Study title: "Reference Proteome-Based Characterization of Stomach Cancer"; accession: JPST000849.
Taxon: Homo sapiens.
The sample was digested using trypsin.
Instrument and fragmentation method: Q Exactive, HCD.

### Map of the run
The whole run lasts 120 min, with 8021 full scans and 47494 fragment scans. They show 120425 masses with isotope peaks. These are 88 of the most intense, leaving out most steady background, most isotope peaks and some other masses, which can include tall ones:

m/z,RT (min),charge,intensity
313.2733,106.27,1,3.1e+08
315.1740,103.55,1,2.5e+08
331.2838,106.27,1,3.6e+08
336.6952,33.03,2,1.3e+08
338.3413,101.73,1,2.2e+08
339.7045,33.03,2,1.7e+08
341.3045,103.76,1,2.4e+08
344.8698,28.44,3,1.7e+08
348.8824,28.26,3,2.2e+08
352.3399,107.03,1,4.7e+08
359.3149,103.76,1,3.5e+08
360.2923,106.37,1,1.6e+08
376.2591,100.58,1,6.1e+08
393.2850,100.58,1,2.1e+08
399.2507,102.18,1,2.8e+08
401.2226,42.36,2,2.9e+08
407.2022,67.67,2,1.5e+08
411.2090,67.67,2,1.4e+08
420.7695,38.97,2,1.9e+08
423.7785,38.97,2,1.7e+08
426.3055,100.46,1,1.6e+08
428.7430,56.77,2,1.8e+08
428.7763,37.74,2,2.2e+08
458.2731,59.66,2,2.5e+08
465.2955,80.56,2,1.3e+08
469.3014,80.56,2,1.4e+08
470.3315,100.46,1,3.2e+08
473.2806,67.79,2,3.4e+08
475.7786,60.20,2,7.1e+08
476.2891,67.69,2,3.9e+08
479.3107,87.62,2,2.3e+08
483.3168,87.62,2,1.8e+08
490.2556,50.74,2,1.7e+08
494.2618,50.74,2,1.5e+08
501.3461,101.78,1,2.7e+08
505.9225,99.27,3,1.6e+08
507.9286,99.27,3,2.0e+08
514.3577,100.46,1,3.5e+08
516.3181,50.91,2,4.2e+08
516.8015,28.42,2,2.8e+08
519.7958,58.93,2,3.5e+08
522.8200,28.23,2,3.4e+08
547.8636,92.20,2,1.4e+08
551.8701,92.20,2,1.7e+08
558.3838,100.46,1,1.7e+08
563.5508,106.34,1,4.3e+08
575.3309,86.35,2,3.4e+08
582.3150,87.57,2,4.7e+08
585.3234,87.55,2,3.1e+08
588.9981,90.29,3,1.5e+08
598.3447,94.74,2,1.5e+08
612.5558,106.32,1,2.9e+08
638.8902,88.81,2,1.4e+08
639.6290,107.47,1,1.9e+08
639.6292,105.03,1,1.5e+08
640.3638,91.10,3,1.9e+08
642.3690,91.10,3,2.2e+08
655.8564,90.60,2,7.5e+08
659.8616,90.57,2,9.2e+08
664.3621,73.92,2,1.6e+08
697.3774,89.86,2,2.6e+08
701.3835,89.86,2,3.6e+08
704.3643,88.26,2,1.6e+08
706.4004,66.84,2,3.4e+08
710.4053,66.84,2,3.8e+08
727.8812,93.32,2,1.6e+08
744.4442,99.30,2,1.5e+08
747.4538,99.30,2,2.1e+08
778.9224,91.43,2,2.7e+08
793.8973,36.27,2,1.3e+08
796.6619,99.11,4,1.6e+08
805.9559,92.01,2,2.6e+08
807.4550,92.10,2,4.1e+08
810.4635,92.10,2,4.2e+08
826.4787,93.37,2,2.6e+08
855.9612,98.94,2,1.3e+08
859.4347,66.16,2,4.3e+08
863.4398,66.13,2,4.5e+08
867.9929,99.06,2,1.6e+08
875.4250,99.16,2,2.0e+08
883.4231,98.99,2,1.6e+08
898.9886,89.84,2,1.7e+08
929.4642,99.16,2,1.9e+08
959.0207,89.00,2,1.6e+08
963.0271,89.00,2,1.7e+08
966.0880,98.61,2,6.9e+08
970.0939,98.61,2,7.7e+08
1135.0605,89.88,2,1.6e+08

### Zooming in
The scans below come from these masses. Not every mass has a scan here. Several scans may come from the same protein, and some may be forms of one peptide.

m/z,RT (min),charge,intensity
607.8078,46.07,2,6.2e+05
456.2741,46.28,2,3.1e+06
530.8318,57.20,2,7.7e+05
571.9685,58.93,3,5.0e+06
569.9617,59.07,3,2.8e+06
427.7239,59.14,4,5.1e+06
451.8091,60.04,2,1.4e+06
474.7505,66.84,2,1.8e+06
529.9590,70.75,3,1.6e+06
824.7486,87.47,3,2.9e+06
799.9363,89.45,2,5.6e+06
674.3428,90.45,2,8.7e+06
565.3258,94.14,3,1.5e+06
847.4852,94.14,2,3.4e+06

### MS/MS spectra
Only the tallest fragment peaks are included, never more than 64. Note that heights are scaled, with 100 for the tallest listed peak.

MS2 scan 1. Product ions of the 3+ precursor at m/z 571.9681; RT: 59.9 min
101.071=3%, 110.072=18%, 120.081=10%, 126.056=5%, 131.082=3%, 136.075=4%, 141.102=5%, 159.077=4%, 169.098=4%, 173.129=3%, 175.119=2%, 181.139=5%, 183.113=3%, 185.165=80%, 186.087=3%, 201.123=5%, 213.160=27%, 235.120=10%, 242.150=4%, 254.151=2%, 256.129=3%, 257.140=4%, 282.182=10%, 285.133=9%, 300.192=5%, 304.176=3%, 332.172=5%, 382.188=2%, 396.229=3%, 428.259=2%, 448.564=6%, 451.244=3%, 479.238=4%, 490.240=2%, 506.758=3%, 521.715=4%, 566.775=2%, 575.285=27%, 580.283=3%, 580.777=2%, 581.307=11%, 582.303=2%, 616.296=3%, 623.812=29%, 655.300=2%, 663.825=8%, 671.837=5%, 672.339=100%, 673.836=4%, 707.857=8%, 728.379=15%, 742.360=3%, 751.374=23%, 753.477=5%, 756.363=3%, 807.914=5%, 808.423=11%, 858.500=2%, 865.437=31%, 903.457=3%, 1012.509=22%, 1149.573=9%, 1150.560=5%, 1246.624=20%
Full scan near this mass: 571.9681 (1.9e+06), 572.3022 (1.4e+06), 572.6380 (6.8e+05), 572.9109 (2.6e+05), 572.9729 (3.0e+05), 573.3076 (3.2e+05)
Proposed sequence: VLSAPPHFHFGQTNR(+6) (99%)
Source protein: Elongation factor 1-gamma (EEF1G, P26641)
Fragment annotation:
ion	m/z
y1	181.139
y3	396.229
y5	581.307
y6	728.379
y7	865.437
y8	1012.509
y8++	506.758
y9	1149.573
y9++	575.285
y10	1246.624
y10++	623.812
y11++	672.339
y12++	707.857
y13++	751.374
y14++	807.914
b2	213.160
b3	300.192
y9-NH3++	566.775
y11-NH3++	663.825
b3-H2O	282.182
a2	185.165
int SA-CO	131.082
int AP-CO	141.102
int SA	159.077
int AP	169.098
int LS-CO	173.129
int LS-H2O	183.113
int GQ	186.087
int LS	201.123
int PH	235.120
int SAP	256.129
int HF-CO	257.140
int HF	285.133
int PPH	332.172
int PHF	382.188
int PPHF	479.238
int PPHFH	616.296
immonium Q	101.071
immonium H	110.072
immonium F	120.081

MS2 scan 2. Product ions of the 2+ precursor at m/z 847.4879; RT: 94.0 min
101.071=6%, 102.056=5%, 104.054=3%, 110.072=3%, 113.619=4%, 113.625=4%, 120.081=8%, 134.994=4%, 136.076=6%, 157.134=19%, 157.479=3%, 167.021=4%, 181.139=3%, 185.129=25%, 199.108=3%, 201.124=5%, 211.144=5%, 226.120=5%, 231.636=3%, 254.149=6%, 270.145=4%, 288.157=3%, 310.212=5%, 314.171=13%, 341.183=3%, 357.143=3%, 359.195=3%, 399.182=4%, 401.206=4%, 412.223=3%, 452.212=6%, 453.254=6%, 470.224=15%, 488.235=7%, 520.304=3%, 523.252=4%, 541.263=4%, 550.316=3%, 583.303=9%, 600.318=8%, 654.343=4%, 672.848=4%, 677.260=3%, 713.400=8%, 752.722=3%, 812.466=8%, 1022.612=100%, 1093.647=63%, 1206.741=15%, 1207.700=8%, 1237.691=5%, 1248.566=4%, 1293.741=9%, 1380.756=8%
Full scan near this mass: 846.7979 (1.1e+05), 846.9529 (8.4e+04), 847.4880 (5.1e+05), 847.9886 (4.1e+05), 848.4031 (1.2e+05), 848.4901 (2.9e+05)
Proposed sequence: ALESSIAPIVIFASNR(+6) (90%)
Source protein: RuvB-like 1 (RUVBL1, Q9Y265)
Fragment annotation:
ion	m/z
y1	181.139
y4	453.254
y5	600.318
y6	713.400
y7	812.466
y9	1022.612
y10	1093.647
y11	1206.741
y12	1293.741
b2	185.129
b3	314.171
b4	401.206
b5	488.235
b5-H2O	470.224
b6-H2O	583.303
b7-H2O	654.343
a2	157.134
int SI	201.124
int PI	211.144
int SSI-H2O	270.145
int SSI	288.157
int PIV	310.212
int SSIA	359.195
immonium E	102.056
immonium F	120.081

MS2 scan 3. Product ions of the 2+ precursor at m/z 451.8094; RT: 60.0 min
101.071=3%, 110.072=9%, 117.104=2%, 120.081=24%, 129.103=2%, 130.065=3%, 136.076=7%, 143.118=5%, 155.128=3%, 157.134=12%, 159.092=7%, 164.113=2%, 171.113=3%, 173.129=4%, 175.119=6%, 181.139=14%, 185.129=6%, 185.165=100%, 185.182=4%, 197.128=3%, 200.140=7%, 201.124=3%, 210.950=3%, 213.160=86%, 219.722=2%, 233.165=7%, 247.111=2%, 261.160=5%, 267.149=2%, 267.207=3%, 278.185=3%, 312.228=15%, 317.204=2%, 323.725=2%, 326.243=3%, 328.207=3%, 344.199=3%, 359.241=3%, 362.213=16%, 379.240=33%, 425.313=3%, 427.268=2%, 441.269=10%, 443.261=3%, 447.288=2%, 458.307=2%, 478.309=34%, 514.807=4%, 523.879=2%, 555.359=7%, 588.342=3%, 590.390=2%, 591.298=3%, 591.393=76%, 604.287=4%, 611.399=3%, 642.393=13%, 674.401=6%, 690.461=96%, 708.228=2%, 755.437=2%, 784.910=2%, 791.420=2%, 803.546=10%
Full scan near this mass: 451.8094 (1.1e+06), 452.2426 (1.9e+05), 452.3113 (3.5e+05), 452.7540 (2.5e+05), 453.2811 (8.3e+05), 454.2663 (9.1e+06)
Proposed sequence: VLVLVPTR(+6) (99%)
Source protein: Probable ATP-dependent RNA helicase DDX27 (DDX27, Q96GQ7)
Fragment annotation:
ion	m/z
y1	181.139
y3	379.240
y4	478.309
y5	591.393
y6	690.461
y7	803.546
b2	213.160
b3	312.228
b4	425.313
y1-NH3	164.113
y3-NH3	362.213
a2	185.165
int VP	197.128
int LVL	326.243

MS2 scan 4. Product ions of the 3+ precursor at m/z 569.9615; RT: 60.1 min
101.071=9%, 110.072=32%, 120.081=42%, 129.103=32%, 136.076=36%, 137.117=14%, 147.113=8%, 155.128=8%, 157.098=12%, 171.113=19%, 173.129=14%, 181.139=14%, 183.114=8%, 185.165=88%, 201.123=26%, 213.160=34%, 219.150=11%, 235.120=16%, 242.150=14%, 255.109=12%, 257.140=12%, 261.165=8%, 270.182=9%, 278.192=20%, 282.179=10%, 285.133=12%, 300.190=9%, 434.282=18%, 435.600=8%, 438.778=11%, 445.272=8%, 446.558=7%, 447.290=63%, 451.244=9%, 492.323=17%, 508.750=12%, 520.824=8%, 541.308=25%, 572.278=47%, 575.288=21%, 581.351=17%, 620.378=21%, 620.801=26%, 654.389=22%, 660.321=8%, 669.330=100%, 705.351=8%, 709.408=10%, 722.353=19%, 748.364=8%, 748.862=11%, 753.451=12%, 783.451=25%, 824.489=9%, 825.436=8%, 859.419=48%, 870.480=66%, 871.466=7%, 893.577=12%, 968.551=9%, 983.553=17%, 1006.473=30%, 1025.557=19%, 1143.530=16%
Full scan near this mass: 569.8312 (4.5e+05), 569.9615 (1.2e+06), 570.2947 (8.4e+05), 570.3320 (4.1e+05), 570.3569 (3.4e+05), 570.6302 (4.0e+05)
Compared with scan 1, this peptide measures about 6.02 Da lighter. Recurring here: scan 1's b2 and b3. Moved by the same mass: scan 1's y5 to 575.288, y6 to 722.353, y7 to 859.419, y8 to 1006.473, y9 to 1143.530.
Proposed sequence: VLSAPPHFHFGQTNR (99%)
Source protein: Elongation factor 1-gamma (EEF1G, P26641)
Fragment annotation:
ion	m/z
y5	575.288
y6	722.353
y7	859.419
y8	1006.473
y9	1143.530
y9++	572.278
y10++	620.801
y11++	669.330
y13++	748.364
b2	213.160
b3	300.190
y11-H2O++	660.321
b3-H2O	282.179
a2	185.165
int LS-CO	173.129
int LS-H2O	183.114
int LS	201.123
int PH	235.120
int HF-CO	257.140
int HF	285.133
immonium Q	101.071
immonium H	110.072
immonium F	120.081
y13++ 13C	748.862

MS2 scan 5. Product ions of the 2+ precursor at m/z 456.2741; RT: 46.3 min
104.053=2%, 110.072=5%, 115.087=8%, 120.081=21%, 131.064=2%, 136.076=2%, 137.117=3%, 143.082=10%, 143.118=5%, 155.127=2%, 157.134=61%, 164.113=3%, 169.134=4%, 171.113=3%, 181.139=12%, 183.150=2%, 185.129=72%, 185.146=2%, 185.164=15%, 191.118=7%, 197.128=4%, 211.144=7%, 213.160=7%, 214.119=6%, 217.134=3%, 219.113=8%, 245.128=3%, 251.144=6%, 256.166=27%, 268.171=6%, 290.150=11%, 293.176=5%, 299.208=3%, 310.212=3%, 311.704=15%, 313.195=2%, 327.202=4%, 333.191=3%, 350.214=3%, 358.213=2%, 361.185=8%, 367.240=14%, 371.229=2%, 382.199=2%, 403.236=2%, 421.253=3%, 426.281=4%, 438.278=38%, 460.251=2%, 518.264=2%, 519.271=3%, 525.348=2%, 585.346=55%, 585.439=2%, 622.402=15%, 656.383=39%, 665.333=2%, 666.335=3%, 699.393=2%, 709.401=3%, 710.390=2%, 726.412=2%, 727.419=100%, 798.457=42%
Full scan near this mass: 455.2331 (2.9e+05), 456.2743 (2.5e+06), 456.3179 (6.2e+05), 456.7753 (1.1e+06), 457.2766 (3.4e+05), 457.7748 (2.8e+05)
Proposed sequence: LAAAFAVSR(+6) (99%)
Source protein: Trifunctional enzyme subunit beta, mitochondrial (HADHB, P55084)
Fragment annotation:
ion	m/z
y1	181.139
y2	268.171
y3	367.240
y4	438.278
y5	585.346
y5++	293.176
y6	656.383
y7	727.419
y8	798.457
b2	185.129
b3	256.166
b4	327.202
y1-NH3	164.113
y2-NH3	251.144
y3-NH3	350.214
y4-NH3	421.253
y7-NH3	710.390
a2	157.134
a4	299.208
int AA-CO	115.087
int AA	143.082
int AV-CO	143.118
int AV	171.113
int AF-CO	191.118
int AAA	214.119
int AF	219.113
int AAF	290.150
int AAAF	361.185
immonium F	120.081

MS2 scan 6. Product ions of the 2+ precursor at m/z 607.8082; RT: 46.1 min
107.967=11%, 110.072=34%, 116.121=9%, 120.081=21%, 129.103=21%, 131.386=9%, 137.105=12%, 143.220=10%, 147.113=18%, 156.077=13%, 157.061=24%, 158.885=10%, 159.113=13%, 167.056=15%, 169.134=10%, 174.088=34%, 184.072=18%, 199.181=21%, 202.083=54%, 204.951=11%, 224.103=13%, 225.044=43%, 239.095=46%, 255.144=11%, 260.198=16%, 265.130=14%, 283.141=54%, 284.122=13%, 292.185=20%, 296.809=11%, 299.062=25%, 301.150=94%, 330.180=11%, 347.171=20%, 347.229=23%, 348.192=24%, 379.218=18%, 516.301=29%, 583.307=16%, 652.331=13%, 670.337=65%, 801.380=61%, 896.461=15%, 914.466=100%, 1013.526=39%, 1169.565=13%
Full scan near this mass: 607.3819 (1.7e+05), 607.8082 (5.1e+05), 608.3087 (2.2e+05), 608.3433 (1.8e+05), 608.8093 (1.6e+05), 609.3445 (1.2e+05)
Proposed sequence: NSVLMSGFSHK(+8) (99%)
Source protein: AMP deaminase 2 (AMPD2, Q01433)
Fragment annotation:
ion	m/z
y2	292.185
y3	379.218
y5	583.307
y6	670.337
y7	801.380
y8	914.466
y9	1013.526
b2	202.083
b3	301.150
y6-H2O	652.331
y8-H2O	896.461
b2-H2O	184.072
b3-H2O	283.141
b3-NH3	284.122
a2	174.088
immonium H	110.072
immonium F	120.081

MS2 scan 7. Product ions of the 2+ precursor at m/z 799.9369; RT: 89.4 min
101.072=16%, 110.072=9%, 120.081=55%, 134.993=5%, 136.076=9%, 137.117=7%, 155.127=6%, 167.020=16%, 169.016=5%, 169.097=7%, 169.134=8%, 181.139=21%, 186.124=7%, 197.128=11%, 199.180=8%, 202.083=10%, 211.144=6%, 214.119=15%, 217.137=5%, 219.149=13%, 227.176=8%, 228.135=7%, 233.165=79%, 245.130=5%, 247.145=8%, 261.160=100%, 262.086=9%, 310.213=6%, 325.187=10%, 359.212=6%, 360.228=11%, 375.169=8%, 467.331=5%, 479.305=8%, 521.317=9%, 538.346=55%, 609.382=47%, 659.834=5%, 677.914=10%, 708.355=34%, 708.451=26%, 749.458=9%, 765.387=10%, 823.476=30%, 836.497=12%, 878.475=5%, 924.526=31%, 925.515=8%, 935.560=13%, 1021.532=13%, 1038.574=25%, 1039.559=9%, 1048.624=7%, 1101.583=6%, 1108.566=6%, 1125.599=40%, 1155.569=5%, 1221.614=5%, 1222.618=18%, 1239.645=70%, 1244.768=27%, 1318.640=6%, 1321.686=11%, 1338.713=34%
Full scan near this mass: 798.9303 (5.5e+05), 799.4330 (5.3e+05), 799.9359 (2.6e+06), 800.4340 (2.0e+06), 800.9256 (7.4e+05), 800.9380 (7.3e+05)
Proposed sequence: IFVNSNTDVAPFLR(+6) (99%)
Source protein: Probable ATP-dependent RNA helicase DDX27 (DDX27, Q96GQ7)
Fragment annotation:
ion	m/z
y1	181.139
y4	538.346
y5	609.382
y6	708.451
y7	823.476
y8	924.526
y9	1038.574
y10	1125.599
y11	1239.645
y12	1338.713
b2	261.160
b3	360.228
y4-NH3	521.317
y10-NH3	1108.566
y11-NH3	1222.618
y12-NH3	1321.686
a2	233.165
int AP	169.097
int VN-CO	186.124
int NS	202.083
int VN	214.119
int FV-CO	219.149
int PF	245.130
int FV	247.145
immonium F	120.081

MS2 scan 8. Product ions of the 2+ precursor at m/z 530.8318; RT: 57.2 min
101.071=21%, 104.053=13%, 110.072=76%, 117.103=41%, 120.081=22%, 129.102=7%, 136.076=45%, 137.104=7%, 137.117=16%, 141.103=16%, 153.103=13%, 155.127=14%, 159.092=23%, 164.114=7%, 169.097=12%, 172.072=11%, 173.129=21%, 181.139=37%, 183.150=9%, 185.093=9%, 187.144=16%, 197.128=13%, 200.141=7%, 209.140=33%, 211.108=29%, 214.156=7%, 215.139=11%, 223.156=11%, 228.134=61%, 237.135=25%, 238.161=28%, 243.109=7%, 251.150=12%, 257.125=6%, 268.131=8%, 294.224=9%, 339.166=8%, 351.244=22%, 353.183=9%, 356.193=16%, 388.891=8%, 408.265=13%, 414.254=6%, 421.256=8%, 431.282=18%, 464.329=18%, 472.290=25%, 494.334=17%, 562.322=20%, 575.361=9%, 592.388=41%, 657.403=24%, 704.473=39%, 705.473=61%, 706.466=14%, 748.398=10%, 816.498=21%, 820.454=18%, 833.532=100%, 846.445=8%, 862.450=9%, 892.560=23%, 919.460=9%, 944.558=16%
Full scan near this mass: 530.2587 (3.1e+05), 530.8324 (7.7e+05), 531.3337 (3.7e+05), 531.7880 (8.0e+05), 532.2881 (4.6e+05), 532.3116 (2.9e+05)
Proposed sequence: VQQIQLLGR(+6) (99%)
Source protein: Golgi-associated PDZ and coiled-coil motif-containing protein (GOPC, Q9HD26)
Fragment annotation:
ion	m/z
y1	181.139
y2	238.161
y3	351.244
y4	464.329
y5	592.388
y6	705.473
y7	833.532
b2	228.134
b3	356.193
y1-NH3	164.114
y5-NH3	575.361
y7-NH3	816.498
y8-NH3	944.558
b2-NH3	211.108
b3-NH3	339.166
a2	200.141
immonium Q	101.071

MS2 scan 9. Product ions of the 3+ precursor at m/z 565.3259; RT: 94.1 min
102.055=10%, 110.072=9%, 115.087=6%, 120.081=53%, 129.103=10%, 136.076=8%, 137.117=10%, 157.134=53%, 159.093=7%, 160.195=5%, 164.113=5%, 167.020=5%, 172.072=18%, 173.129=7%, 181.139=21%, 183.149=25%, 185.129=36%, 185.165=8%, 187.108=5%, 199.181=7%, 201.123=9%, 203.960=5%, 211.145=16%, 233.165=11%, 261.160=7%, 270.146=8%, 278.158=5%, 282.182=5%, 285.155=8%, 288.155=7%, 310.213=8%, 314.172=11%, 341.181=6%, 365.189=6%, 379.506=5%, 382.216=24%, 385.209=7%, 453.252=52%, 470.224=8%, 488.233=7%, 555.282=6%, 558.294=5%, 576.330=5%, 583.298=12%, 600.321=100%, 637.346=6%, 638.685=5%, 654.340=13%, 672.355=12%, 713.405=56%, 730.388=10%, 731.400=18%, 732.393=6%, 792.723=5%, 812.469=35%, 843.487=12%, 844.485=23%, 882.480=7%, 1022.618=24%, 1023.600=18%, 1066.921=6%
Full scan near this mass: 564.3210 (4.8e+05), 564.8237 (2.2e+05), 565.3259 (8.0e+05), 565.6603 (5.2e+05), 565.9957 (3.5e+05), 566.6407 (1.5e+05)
Same neutral mass as scan 2, at another charge and at about the same time. Recurring here: that scan's b3, b5, y1, y4, y5, y6, y7 and y9.
Proposed sequence: ALESSIAPIVIFASNR(+6) (99%)
Source protein: RuvB-like 1 (RUVBL1, Q9Y265)
Fragment annotation:
ion	m/z
y1	181.139
y3	382.216
y4	453.252
y5	600.321
y6	713.405
y7	812.469
y9	1022.618
b2	185.129
b3	314.172
b5	488.233
b7	672.355
y1-NH3	164.113
y2-NH3	278.158
y3-NH3	365.189
b5-H2O	470.224
b7-H2O	654.340
a2	157.134
int SI-CO	173.129
int PI-CO	183.149
int SI	201.123
int PI	211.145
int IF-CO	233.165
int IF	261.160
int SSI-H2O	270.146
int IAP	282.182
int SSI	288.155
int PIV	310.213
immonium E	102.055
immonium F	120.081

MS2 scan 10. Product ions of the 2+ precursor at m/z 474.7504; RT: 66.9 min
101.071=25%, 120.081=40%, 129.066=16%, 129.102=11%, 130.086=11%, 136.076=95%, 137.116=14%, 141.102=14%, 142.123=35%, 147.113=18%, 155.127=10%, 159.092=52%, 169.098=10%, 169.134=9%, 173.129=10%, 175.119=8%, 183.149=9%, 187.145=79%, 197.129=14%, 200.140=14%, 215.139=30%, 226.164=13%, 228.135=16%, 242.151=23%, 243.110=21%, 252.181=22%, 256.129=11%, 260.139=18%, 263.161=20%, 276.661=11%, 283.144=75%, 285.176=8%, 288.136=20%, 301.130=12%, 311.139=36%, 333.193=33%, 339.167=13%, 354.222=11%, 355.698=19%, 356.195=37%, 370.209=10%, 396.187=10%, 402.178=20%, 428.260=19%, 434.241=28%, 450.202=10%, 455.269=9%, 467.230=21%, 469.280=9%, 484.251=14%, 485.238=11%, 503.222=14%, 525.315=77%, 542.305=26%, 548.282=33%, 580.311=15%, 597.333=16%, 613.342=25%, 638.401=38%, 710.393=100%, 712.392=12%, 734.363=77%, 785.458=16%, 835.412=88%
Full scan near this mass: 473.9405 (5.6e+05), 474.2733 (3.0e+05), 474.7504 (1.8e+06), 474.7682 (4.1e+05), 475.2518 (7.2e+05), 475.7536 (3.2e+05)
Proposed sequence: ITWNTWK (99%)
Source protein: NIF3-like protein 1 (NIF3L1, Q9GZT8)
Fragment annotation:
ion	m/z
y1	147.113
y2	333.193
y3	434.241
y4	548.282
y5	734.363
y6	835.412
b2	215.139
y1-H2O	129.102
y1-NH3	130.086
b2-H2O	197.129
a2	187.145
int TWN	402.178
int TWNT	503.222
immonium W	159.092

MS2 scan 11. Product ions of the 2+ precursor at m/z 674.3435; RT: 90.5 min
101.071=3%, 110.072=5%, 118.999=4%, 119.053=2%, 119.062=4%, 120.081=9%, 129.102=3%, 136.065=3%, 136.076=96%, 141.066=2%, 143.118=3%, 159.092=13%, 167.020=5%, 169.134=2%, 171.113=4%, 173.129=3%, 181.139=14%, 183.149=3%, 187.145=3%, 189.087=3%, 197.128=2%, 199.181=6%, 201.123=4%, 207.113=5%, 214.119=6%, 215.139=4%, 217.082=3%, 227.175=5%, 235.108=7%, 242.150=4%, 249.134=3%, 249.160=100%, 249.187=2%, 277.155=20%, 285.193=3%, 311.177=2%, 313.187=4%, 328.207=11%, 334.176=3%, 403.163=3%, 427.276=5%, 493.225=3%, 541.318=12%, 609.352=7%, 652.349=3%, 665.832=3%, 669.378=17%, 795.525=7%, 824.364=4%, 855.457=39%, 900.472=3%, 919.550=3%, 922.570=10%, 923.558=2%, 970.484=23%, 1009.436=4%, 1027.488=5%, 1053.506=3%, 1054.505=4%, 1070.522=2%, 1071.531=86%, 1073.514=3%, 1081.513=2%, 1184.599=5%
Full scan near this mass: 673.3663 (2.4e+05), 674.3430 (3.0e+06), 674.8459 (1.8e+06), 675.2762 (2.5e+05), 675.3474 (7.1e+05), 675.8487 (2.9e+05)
Proposed sequence: YITDWQNVFR(+6) (99%)
Source protein: Programmed cell death protein 6 (PDCD6, O75340)
Fragment annotation:
ion	m/z
y1	181.139
y2	328.207
y3	427.276
y4	541.318
y5	669.378
y6	855.457
y7	970.484
y8	1071.531
b2	277.155
b4	493.225
y2-NH3	311.177
y5-NH3	652.349
y8-NH3	1054.505
a2	249.160
precursor-NH3++	665.832
int IT-CO	187.145
int TD-CO	189.087
int IT-H2O	197.128
int NV	214.119
int IT	215.139
int TD	217.082
int TDW	403.163
immonium Q	101.071
immonium F	120.081
immonium Y	136.076
immonium W	159.092

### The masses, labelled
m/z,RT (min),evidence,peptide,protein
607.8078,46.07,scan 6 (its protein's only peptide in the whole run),NSVLMSGFSHK(+8),AMPD2 (rests on one peptide)
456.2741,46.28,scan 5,LAAAFAVSR(+6),HADHB
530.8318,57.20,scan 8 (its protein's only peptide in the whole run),VQQIQLLGR(+6),GOPC (rests on one peptide)
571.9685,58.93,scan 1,VLSAPPHFHFGQTNR(+6),EEF1G
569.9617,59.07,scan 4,VLSAPPHFHFGQTNR,EEF1G
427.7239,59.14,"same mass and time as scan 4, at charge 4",VLSAPPHFHFGQTNR,EEF1G
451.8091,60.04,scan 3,VLVLVPTR(+6),DDX27
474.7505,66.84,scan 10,ITWNTWK,NIF3L1
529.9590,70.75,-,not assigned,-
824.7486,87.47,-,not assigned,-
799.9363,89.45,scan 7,IFVNSNTDVAPFLR(+6),DDX27
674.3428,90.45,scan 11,YITDWQNVFR(+6),PDCD6
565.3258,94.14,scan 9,ALESSIAPIVIFASNR(+6),RUVBL1
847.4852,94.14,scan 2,ALESSIAPIVIFASNR(+6),RUVBL1

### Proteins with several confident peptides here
- Scans 3 and 7: 2 peptides of Probable ATP-dependent RNA helicase DDX27 (DDX27, Q96GQ7). These scans cover residues 261-268 and 392-405 of its 765 residues.